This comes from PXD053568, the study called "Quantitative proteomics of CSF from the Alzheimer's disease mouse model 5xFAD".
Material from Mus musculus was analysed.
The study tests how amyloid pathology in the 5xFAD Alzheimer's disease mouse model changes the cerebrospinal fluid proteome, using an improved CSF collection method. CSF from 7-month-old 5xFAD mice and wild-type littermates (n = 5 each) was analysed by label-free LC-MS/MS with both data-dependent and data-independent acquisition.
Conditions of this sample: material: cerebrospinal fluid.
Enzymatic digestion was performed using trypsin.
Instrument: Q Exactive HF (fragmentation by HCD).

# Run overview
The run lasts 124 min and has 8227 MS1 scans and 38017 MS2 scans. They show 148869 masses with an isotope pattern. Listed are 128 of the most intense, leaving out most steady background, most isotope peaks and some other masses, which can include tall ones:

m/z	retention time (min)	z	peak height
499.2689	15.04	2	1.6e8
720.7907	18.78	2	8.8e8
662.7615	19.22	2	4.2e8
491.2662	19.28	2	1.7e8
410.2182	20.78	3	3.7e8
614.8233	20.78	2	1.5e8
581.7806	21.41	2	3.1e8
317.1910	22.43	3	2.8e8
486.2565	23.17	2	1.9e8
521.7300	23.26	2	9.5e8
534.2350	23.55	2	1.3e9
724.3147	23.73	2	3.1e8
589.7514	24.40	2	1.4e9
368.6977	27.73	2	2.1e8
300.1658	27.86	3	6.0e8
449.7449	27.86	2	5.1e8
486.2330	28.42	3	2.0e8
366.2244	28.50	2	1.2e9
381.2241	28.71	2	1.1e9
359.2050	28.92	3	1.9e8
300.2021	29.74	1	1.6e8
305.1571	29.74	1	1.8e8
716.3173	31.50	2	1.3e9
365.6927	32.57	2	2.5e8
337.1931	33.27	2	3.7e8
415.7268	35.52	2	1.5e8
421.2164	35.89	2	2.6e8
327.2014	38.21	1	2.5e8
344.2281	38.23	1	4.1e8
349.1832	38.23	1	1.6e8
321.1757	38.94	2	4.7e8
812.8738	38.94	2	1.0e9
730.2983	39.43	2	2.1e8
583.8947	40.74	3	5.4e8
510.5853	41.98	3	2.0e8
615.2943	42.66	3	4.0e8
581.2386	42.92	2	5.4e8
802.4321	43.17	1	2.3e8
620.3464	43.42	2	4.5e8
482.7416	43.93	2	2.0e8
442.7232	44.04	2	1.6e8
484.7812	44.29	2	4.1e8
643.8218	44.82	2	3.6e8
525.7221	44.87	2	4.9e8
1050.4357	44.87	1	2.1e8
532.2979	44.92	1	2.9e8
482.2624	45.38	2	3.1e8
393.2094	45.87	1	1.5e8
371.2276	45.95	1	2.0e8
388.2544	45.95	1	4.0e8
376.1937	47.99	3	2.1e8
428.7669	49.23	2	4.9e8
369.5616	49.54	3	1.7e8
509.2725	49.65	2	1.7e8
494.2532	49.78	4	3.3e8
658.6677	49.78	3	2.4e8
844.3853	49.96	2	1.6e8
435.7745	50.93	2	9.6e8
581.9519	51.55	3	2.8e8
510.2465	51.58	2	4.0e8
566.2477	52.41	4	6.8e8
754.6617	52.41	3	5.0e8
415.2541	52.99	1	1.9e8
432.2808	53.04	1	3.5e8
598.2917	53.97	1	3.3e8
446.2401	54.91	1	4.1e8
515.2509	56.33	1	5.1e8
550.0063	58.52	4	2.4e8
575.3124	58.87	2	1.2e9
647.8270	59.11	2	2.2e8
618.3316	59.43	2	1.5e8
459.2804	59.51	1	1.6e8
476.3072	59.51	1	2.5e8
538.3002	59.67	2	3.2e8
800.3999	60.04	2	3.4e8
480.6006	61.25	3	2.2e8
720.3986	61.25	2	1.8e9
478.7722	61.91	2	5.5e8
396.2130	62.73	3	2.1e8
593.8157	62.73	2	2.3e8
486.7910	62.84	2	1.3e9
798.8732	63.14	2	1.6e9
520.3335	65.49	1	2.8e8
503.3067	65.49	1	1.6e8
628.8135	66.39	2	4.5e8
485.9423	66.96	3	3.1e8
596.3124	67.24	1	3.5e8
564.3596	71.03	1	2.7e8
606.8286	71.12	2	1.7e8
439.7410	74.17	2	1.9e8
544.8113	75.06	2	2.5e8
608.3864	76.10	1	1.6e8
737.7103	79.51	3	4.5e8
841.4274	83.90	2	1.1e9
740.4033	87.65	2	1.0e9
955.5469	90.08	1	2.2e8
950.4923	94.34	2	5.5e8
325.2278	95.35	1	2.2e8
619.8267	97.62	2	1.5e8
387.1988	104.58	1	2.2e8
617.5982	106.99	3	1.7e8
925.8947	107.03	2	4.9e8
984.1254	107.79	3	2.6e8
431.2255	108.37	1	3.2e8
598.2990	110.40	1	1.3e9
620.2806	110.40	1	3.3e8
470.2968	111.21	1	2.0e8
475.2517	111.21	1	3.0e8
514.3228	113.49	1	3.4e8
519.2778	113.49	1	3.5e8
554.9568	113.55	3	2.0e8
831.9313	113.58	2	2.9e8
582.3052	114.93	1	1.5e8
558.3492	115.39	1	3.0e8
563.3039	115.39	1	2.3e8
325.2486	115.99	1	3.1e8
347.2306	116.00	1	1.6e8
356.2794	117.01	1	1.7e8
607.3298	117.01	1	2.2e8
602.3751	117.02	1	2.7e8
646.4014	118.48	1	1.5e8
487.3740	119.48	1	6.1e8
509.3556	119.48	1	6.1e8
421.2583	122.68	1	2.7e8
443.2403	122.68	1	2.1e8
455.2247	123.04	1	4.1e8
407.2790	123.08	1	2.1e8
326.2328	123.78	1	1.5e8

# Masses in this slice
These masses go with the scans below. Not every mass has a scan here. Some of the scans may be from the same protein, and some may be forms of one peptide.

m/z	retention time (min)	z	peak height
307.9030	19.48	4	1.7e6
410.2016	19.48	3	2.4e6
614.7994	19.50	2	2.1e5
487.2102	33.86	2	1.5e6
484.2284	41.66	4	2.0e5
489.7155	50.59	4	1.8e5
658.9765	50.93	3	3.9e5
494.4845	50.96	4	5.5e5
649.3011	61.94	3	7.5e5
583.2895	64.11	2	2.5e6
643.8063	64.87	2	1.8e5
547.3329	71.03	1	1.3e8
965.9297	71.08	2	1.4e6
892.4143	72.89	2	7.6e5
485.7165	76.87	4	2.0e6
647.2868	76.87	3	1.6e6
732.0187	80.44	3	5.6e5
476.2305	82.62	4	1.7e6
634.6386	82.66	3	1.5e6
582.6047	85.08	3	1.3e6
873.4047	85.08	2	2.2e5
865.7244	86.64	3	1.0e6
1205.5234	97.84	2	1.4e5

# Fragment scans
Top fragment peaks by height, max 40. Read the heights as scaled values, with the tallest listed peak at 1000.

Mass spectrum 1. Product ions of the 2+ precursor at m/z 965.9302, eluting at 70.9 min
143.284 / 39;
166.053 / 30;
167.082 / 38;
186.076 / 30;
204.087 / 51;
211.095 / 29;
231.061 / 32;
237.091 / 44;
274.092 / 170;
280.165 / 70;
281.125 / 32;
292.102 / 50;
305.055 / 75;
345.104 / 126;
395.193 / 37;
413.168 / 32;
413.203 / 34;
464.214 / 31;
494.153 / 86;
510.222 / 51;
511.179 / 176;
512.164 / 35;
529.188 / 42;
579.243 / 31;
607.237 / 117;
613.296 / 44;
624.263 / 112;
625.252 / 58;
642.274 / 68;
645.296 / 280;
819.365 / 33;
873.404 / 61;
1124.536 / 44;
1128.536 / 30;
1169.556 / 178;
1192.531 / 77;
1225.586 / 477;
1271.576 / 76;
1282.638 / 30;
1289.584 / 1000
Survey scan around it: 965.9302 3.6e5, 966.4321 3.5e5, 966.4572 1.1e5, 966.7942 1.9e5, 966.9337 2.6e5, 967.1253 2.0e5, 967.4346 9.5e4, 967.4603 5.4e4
Top candidate: DDNPSLPPFERPEAEAM(+15.99) - very high
Protein: Albumin (Alb, P07724)
Peak assignments: y11 at 1289.584, y11-64 at 1225.586, y11^2 at 645.296, b5-18 at 511.179, b3 at 345.104, b6-18 at 624.263, y10 at 1192.531, y11-18 at 1271.576, b6 at 642.274, b6-17 at 625.252, y2 at 237.091, y11-64^2 at 613.296, b5 at 529.188, b5-17 at 512.164, y7 at 819.365, b2 at 231.061, y10-64 at 1128.536, y1 at 166.053

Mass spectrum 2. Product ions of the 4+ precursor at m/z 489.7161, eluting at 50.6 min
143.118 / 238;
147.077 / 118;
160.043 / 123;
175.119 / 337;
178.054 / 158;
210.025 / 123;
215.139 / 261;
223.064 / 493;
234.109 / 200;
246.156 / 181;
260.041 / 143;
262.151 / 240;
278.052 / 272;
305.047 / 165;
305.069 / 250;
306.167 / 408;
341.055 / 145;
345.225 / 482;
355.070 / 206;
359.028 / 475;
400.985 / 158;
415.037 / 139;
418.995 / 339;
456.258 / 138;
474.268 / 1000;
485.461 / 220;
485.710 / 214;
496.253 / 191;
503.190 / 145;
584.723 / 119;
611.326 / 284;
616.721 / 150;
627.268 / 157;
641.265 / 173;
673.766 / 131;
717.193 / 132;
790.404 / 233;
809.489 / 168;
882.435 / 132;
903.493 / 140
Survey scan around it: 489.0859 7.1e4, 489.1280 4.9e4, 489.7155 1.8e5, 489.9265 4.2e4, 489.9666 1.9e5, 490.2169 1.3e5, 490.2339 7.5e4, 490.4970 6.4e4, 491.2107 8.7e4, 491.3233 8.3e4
Top candidate: ENPTTFM(+15.99)GHYLHEVAR plus a calcium ion in place of two protons (+37.947 Da), site not determined - very low
Protein: Albumin (Alb, P07724), if the peptide is right
Peak assignments: y4 at 474.268, y3 at 345.225, y5^2 at 306.167, y1 at 175.119, y5 at 611.326, precursor-17^4 at 485.461, precursor-17^4 M+1 at 485.710, y2 at 246.156, b10^2 at 616.721, y4-18 at 456.258

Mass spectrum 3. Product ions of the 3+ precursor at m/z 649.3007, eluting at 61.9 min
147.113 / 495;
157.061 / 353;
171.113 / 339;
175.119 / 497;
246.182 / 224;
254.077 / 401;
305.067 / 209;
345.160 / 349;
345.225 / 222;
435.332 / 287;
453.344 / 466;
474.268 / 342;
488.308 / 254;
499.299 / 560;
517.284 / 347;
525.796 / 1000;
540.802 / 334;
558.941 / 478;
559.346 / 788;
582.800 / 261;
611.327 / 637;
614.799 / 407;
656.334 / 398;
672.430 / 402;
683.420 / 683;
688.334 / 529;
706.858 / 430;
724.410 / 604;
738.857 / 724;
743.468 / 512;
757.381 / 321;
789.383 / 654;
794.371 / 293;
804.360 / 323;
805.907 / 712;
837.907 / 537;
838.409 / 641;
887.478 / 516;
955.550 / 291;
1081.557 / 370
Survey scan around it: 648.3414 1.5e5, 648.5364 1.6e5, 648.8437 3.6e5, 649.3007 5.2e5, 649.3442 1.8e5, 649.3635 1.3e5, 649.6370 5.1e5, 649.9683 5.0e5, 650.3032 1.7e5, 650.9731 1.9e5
Top candidate: (+27.99)-ENPTTFM(+15.99)GHYLHEVAR - high
Protein: Albumin (Alb, P07724)
Peak assignments: y12^2 at 738.857, y14-64^2 at 805.907, y13^2 at 789.383, y14^2 M+1 at 838.409, y5 at 611.327, y6 at 724.410, y14^2 at 837.907, y11^2 at 688.334, y7 at 887.478, y1 at 175.119, y14^3 at 558.941, y12-64^2 at 706.858, y10^2 at 614.799, b2-18 at 254.077, y11-64^2 at 656.334, y9 at 1081.557, y4 at 474.268, y13-64^2 at 757.381, y10-64^2 at 582.800, y3 at 345.225

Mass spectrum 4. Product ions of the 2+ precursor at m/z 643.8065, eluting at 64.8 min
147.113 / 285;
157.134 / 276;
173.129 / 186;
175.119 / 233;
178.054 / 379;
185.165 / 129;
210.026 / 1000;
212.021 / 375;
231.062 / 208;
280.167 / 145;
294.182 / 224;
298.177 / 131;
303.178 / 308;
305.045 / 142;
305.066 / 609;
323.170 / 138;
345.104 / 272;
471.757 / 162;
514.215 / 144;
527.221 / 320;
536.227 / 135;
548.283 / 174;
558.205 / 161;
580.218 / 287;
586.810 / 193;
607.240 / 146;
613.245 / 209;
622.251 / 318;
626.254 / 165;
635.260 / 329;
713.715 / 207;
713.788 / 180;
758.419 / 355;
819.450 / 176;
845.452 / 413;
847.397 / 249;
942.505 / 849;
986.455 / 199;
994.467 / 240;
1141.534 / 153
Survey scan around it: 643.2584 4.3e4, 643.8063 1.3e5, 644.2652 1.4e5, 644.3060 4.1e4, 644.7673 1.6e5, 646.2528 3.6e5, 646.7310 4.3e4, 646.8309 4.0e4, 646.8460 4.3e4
Relative to scan 1, the neutral mass is about 644.25 Da lighter. The peaks in common include that scan's b2 and b3. Shifted by that mass, divided by the ion's charge: scan 1's y7 to 175.119 (y1 here), y10 to 548.283 (y4 here), y11^2 to 323.170 (y5^2 here).
Top candidate: DDNPSLPPFER - very high
Protein: Albumin (Alb, P07724)
Peak assignments: y8 at 942.505, y7 at 845.452, y6 at 758.419, b3 at 345.104, y1 at 175.119, b2 at 231.062, y4 at 548.283, y8^2 at 471.757, internal PSL-18 at 280.167, y5^2 at 323.170, internal PSL at 298.177

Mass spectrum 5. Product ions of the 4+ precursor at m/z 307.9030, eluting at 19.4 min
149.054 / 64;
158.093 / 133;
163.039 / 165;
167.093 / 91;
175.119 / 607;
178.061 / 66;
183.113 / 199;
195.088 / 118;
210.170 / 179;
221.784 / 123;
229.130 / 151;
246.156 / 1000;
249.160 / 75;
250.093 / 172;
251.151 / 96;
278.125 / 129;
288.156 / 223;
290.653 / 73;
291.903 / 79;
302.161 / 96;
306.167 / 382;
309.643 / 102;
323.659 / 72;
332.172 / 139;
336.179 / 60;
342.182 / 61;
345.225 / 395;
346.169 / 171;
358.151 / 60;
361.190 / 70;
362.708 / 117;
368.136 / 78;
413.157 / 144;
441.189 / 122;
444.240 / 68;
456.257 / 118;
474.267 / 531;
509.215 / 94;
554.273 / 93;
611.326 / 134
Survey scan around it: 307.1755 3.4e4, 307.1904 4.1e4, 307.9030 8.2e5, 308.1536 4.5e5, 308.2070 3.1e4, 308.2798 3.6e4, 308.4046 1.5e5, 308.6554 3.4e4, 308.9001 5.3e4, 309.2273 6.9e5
Compared with scan 3, this peptide measures about 717.30 Da lighter. Shared peaks include that scan's y1, y3, y4 and y5.
Top candidate: M(+15.99)GHYLHEVAR - high
Protein: Albumin (Alb, P07724)
Peak assignments: y2 at 246.156, y1 at 175.119, y4 at 474.267, y3 at 345.225, y5^2 at 306.167, y2-17 at 229.130, y5 at 611.326, y1-17 at 158.093, b3-64 at 278.125, b4-64 at 441.189, internal GH at 195.088, y4-18 at 456.257, y6^2 at 362.708, b5^2 at 309.643, internal LH at 251.151, b5-64 at 554.273, internal GH-28 at 167.093, precursor-64^4 at 291.903, y9^3 at 361.190, y7^2 at 444.240, y8^3 at 342.182, internal GHY at 358.151

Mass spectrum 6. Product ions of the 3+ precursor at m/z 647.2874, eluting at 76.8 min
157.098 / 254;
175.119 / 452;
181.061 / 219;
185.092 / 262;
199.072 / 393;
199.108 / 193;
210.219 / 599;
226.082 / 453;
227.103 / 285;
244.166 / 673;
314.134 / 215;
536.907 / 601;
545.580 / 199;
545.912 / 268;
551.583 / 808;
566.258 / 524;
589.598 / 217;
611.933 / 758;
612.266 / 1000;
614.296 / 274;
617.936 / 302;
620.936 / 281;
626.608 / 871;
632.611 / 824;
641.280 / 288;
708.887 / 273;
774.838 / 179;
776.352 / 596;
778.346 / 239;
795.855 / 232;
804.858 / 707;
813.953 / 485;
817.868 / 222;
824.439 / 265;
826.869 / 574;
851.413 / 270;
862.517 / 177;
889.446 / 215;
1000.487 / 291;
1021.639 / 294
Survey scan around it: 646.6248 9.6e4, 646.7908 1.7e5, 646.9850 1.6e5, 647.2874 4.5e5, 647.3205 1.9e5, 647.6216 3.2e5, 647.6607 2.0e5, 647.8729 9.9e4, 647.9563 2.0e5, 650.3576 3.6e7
Top candidate: unknown

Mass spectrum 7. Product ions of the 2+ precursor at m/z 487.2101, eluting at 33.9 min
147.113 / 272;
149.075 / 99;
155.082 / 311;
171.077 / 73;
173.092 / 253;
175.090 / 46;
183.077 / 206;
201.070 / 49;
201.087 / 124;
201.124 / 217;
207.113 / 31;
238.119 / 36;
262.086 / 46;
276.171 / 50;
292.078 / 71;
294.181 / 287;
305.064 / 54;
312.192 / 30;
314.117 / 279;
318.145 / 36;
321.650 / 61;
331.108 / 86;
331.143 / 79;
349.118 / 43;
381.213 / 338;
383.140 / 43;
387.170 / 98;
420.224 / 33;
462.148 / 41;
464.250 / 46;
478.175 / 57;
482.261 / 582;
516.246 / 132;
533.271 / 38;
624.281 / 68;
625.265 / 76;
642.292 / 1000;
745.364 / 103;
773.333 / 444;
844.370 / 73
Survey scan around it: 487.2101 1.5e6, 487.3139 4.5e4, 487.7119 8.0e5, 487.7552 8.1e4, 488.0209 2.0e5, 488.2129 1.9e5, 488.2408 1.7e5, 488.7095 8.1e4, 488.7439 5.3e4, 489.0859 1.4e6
Top candidate: EAMC(+57.02)TSFK - very high
Protein: Albumin (Alb, P07724)
Peak assignments: y5 at 642.292, y4 at 482.261, y6 at 773.333, y3 at 381.213, y2 at 294.181, b3-18 at 314.117, y1 at 147.113, a2 at 173.092, b2-18 at 183.077, b2 at 201.087, y6^2 at 387.170, internal C(+57.02)TS-18 at 331.108, y5-17 at 625.265, y7 at 844.370, internal MC(+57.02) at 292.078, y5-18 at 624.281, y5^2 at 321.650, y2-18 at 276.171, y4-18 at 464.250, internal C(+57.02)T at 262.086, internal C(+57.02)TS at 349.118

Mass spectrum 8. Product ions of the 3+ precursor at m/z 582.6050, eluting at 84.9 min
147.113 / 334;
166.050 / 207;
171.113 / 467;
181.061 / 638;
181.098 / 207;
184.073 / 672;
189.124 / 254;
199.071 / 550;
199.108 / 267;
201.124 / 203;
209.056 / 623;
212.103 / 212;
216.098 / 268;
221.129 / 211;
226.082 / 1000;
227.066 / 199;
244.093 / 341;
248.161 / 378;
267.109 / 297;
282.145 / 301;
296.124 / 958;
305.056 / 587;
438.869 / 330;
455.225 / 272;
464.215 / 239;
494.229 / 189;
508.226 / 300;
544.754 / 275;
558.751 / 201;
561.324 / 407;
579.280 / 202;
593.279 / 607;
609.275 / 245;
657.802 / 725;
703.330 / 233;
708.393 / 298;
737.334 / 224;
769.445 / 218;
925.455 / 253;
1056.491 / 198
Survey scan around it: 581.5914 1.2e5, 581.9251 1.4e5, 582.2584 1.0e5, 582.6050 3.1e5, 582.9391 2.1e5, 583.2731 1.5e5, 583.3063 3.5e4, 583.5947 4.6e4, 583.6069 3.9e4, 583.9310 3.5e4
Top candidate: ENPTTFMGHYLHEVA - very high
Protein: Albumin (Alb, P07724)
Peak assignments: b2-18 at 226.082, y10-18^2 at 593.279, y2-18 at 171.113, b2 at 244.093, b9^2 at 508.226, y4 at 455.225, a2 at 216.098, y2 at 189.124, y8 at 925.455, y12^2 at 703.330, b2-17 at 227.066, y9 at 1056.491

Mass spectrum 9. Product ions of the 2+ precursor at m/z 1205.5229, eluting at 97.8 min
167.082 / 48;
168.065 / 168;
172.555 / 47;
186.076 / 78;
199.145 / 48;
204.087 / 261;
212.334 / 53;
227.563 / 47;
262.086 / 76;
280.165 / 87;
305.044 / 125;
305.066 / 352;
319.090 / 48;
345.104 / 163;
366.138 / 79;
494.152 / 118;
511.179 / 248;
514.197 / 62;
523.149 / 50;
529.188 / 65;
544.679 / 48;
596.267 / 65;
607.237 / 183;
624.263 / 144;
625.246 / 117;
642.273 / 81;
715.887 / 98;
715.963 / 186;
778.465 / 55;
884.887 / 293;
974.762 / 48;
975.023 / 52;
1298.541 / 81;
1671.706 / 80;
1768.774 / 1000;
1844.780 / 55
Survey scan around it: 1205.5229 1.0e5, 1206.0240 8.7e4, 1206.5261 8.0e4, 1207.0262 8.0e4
Against scan 4, this peptide measures about 1123.43 Da heavier. Recurring here: scan 4's b3. Shifted by that mass, divided by the ion's charge: scan 4's y1 to 1298.541 (y11 here), y4 to 1671.706 (y14 here), y5^2 to 884.887 (y15^2 here).
Top candidate: DDNPSLPPFERPEAEAMC(+57.02)TSF - high
Protein: Albumin (Alb, P07724)
Peak assignments: y15 at 1768.774, y15^2 at 884.887, b5-18 at 511.179, b3 at 345.104, b6-18 at 624.263, b6-17 at 625.246, y11 at 1298.541, b6 at 642.273, y14 at 1671.706, internal C(+57.02)T at 262.086, b5 at 529.188, y4 at 514.197

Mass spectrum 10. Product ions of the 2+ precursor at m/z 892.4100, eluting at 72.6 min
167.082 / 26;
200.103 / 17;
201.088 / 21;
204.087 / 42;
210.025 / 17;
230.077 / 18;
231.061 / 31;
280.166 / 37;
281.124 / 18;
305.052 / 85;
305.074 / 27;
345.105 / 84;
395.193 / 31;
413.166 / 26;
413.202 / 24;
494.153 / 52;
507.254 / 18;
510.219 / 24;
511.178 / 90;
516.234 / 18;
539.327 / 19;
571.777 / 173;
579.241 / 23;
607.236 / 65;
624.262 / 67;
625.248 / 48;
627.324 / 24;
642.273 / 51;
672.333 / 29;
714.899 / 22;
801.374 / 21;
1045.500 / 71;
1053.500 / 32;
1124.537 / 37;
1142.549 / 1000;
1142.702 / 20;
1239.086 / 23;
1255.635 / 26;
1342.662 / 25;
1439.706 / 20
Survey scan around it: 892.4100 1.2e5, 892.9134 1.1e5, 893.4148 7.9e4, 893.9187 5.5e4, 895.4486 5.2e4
Against scan 4, this peptide measures about 497.21 Da heavier. Shared peaks include that scan's b2 and b3. Moved by the same mass, divided by the ion's charge: scan 4's y1 to 672.333 (y6 here), y4 to 1045.500 (y9 here), y5^2 to 571.777 (y10^2 here), y6 to 1255.635 (y11 here), y7 to 1342.662 (y12 here).
Top candidate: DDNPSLPPFERPEAEA - very high
Protein: Albumin (Alb, P07724)
Peak assignments: y10 at 1142.549, y10^2 at 571.777, b5-18 at 511.178, b3 at 345.105, y9 at 1045.500, b6-18 at 624.262, b6 at 642.273, b6-17 at 625.248, y10-18 at 1124.537, b2 at 231.061, y6 at 672.333, y11 at 1255.635, y12 at 1342.662, internal PPFER at 627.324, y7 at 801.374, y2-18 at 201.088, y13 at 1439.706, internal DN at 230.077, y5 at 516.234

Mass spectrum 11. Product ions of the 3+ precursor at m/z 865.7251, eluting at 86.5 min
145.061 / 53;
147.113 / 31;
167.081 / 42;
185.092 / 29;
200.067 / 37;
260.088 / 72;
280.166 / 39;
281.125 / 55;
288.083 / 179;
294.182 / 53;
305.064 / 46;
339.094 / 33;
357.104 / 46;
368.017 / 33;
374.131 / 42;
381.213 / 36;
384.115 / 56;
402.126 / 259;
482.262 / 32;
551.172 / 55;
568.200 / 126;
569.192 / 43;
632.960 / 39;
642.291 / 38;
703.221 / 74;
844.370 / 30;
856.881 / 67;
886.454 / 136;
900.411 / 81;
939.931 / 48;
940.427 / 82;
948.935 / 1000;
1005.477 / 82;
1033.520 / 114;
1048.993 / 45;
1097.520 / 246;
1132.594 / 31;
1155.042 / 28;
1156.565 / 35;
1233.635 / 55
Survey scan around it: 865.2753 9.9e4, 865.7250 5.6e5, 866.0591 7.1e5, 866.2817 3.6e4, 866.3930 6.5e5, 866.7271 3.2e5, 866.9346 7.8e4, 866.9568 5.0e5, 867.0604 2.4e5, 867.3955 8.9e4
Against scan 7, the neutral mass is about 1621.75 Da heavier. Shared peaks include scan 7's y1, y2, y3, y4, y5 and y7.
Top candidate: (+57.02)-DDNPSLPPFERPEAEAMC(+57.02)TSFK - moderate; DD(+57.02)NPSLPPFERPEAEAMC(+57.02)TSFK - very low; D(+57.02)DNPSLPPFERPEAEAMC(+57.02)TSFK - very low
The fragments leave the site open.
Protein: Albumin (Alb, P07724), if the peptide is right
Peak assignments for the leading candidate: y16^2 at 948.935, b3 at 402.126, y19^2 at 1097.520, b2 at 288.083, b5-18 at 568.200, y16-17^2 at 940.427, y17^2 at 1005.477, y15^2 at 900.411, a2 at 260.088, b3-18 at 384.115, a1 at 145.061, y2 at 294.182, y16-18^2 at 939.931, y18^2 at 1048.993, a3 at 374.131, internal PS-18 at 167.081, y5 at 642.291, y3 at 381.213, y4 at 482.262, y1 at 147.113, y7 at 844.370, internal PS at 185.092

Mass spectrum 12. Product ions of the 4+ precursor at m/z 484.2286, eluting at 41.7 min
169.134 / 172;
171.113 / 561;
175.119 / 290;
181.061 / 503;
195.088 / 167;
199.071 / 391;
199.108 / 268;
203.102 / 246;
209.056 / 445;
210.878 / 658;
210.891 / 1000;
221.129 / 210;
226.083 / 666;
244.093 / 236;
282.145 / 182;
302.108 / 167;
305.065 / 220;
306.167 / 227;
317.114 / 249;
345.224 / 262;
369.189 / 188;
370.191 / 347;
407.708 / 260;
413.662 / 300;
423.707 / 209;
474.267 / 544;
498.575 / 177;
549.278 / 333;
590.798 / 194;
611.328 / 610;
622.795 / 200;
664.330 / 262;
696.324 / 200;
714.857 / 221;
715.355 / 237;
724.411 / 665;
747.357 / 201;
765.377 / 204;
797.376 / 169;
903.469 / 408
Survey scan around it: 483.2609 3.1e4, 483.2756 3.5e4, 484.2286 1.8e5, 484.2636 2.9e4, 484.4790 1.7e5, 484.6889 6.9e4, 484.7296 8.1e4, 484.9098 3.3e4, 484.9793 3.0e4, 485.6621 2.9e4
Top candidate: ENPTTFM(+15.99)GH(+15.99)YLHEVAR - low
Protein: Albumin (Alb, P07724), if the peptide is right
Peak assignments: b2-18 at 226.083, y6 at 724.411, y5 at 611.328, y4 at 474.267, y9^2 at 549.278, y1 at 175.119, y3 at 345.224, y11-64^2 at 664.330, b2 at 244.093, y5^2 at 306.167, y13-64^2 at 765.377, y10^2 at 622.795, y11^2 at 696.324, y10-64^2 at 590.798, y13^2 at 797.376

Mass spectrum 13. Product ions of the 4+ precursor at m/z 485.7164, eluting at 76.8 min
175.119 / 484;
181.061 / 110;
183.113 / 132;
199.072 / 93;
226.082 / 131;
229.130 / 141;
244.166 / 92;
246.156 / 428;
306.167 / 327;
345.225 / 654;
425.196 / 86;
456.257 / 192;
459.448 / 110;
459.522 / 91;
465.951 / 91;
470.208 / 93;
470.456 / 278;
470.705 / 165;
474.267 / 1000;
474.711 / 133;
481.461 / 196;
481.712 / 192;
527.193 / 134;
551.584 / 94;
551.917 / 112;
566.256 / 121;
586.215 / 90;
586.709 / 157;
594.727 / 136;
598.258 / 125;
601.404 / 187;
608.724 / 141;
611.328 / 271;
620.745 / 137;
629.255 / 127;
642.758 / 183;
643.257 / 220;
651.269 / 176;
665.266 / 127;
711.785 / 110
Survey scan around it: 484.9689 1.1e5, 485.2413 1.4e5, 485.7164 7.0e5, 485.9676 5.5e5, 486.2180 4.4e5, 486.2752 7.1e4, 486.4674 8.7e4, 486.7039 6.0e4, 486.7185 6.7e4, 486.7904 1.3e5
Top candidate: ENPTTFMGHYLHEVAR with a calcium ion in place of two protons (+37.947 Da); the site is not settled - low
Protein: Albumin (Alb, P07724), if the peptide is right
Peak assignments: y4 at 474.267, y3 at 345.225, y1 at 175.119, y2 at 246.156, y5^2 at 306.167, y5 at 611.328, precursor-17^4 at 481.461, y4-18 at 456.257, precursor-17^4 M+1 at 481.712, y2-17 at 229.130, b10^2 at 608.724, b9^2 at 527.193, b11^2 at 665.266

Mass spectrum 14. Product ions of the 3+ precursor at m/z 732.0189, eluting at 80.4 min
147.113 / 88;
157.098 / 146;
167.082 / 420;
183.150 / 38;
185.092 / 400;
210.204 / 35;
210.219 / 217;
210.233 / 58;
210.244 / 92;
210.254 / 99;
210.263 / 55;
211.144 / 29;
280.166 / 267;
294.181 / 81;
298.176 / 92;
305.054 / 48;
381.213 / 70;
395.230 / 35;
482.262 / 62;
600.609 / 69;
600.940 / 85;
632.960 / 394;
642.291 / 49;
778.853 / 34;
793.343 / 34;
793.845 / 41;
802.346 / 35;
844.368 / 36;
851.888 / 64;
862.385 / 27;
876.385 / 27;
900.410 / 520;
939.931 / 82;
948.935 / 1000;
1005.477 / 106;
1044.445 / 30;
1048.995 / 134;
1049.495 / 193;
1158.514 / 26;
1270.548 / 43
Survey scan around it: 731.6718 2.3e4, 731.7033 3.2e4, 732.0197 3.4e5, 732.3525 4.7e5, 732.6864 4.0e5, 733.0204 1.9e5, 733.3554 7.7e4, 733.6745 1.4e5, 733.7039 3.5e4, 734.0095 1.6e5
Compared with scan 7, the neutral mass is about 1220.63 Da heavier. The peaks in common include scan 7's y1, y2, y3, y4, y5 and y7.
Top candidate: PSLPPFERPEAEAMC(+57.02)TSFK - very high
Protein: Albumin (Alb, P07724)
Peak assignments: y16^2 at 948.935, y15^2 at 900.410, b2-18 at 167.082, b2 at 185.092, y16^3 at 632.960, b3-18 at 280.166, y18^2 M+1 at 1049.495, a2 at 157.098, y18^2 at 1048.995, y17^2 at 1005.477, b3 at 298.176, y1 at 147.113, y16-18^2 at 939.931, y2 at 294.181, y3 at 381.213, y14^2 at 851.888, y4 at 482.262, y5 at 642.291, y11 at 1270.548, internal LP-28 at 183.150, y7 at 844.368, b4 at 395.230, y9 at 1044.445, internal LP at 211.144

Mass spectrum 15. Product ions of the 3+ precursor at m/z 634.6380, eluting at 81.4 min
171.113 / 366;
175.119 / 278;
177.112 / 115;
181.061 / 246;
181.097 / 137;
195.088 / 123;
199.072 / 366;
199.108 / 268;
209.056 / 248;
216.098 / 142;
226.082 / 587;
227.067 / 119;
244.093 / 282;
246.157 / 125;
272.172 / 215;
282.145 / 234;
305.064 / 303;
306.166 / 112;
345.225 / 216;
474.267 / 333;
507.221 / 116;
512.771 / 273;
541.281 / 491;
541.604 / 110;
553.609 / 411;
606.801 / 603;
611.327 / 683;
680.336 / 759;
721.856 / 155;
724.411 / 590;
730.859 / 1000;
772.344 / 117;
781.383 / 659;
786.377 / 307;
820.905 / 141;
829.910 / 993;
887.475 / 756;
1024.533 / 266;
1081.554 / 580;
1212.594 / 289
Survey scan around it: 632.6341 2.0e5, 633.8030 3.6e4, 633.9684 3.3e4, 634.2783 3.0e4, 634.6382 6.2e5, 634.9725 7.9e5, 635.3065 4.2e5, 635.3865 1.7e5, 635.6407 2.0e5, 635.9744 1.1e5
Compared with scan 8, the neutral mass is about 156.10 Da heavier. Shared peaks include that scan's b2. Moved by the same mass, divided by the ion's charge: that scan's y2 to 345.225 (y3 here), y4 to 611.327 (y5 here), y8 to 1081.554 (y9 here), y9 to 1212.594 (y10 here), y12^2 to 781.383 (y13^2 here).
Top candidate: ENPTTFMGHYLHEVAR - very high
Protein: Albumin (Alb, P07724)
Peak assignments: y12^2 at 730.859, y14^2 at 829.910, y11^2 at 680.336, y7 at 887.475, y5 at 611.327, y13^2 at 781.383, y10^2 at 606.801, y6 at 724.411, b2-18 at 226.082, y9 at 1081.554, y9^2 at 541.281, y14^3 at 553.609, internal VA at 171.113, y4 at 474.267, y10 at 1212.594, b2 at 244.093, y1 at 175.119, y8^2 at 512.771, internal PT at 199.108, y8 at 1024.533, y3 at 345.225, y12-18^2 at 721.856, a2 at 216.098, y14-18^2 at 820.905, internal PT-18 at 181.097, y2 at 246.157, internal GH at 195.088, b2-17 at 227.067, y5^2 at 306.166

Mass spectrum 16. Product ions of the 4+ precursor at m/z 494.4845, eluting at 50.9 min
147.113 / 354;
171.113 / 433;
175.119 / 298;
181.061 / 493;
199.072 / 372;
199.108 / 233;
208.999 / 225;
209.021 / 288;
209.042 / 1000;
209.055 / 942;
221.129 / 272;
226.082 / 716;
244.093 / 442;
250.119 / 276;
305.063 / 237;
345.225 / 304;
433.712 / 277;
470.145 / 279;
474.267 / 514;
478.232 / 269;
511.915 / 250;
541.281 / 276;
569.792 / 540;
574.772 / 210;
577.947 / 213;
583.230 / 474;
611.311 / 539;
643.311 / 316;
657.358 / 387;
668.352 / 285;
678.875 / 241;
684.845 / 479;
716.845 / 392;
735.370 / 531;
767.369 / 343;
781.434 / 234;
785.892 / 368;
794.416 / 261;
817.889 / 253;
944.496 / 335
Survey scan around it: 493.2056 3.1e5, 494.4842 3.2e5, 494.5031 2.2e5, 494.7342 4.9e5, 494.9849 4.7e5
Relative to scan 3, the neutral mass is about 29.03 Da heavier. The peaks in common include that scan's y1, y3 and y4.
Top candidate: ENPTTFM(+15.99)GHYLH(+57.02)EVAR - high
Protein: Albumin (Alb, P07724)
Peak assignments: b2-18 at 226.082, y9^2 at 569.792, y10-64^2 at 611.311, y12-64^2 at 735.370, y4 at 474.267, y11-64^2 at 684.845, b2 at 244.093, y11^2 at 716.845, y13-64^2 at 785.892, y12^2 at 767.369, y7 at 944.496, y10^2 at 643.311, y3 at 345.225, y1 at 175.119, y5 at 668.352, y14^4 at 433.712, y8^2 at 541.281, y11^3 at 478.232, y13^2 at 817.889, y12^3 at 511.915, y6 at 781.434, y14^3 at 577.947

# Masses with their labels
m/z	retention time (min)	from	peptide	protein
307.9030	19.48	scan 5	M(+15.99)GHYLHEVAR	Alb
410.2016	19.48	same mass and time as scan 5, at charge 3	M(+15.99)GHYLHEVAR	Alb
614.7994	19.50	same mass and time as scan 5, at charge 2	M(+15.99)GHYLHEVAR	Alb
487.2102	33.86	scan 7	EAMC(+57.02)TSFK	Alb
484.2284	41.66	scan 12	ENPTTFM(+15.99)GH(+15.99)YLHEVAR (only a guess)	Alb, if the peptide is right
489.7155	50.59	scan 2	ENPTTFM(+15.99)GHYLHEVAR and a calcium ion in place of two protons (+37.947 Da), position not fixed by the fragments (only a guess)	Alb, if the peptide is right
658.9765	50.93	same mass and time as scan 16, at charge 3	ENPTTFM(+15.99)GHYLH(+57.02)EVAR	Alb
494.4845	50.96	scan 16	ENPTTFM(+15.99)GHYLH(+57.02)EVAR	Alb
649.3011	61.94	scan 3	(+27.99)-ENPTTFM(+15.99)GHYLHEVAR	Alb
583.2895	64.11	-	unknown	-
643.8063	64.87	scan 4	DDNPSLPPFER	Alb
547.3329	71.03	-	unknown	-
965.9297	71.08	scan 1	DDNPSLPPFERPEAEAM(+15.99)	Alb
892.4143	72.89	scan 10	DDNPSLPPFERPEAEA	Alb
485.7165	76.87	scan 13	ENPTTFMGHYLHEVAR plus a calcium ion in place of two protons (+37.947 Da), site not determined (only a guess)	Alb, if the peptide is right
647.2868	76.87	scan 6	unknown	-
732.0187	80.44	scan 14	PSLPPFERPEAEAMC(+57.02)TSFK	Alb
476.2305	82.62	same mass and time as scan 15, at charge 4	ENPTTFMGHYLHEVAR	Alb
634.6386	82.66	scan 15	ENPTTFMGHYLHEVAR	Alb
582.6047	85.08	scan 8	ENPTTFMGHYLHEVA	Alb
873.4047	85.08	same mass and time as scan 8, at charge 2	ENPTTFMGHYLHEVA	Alb
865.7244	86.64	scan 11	(+57.02)-DDNPSLPPFERPEAEAMC(+57.02)TSFK (uncertain)	Alb, if the peptide is right
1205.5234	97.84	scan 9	DDNPSLPPFERPEAEAMC(+57.02)TSF	Alb

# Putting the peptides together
- Scans 1, 3, 4, 5, 7, 8, 9, 10, 14, 15 and 16: 9 peptides of Albumin (Alb, P07724). These scans cover residues 131-168 of its 608 residues. Scans 2, 11, 12 and 13 may belong here too.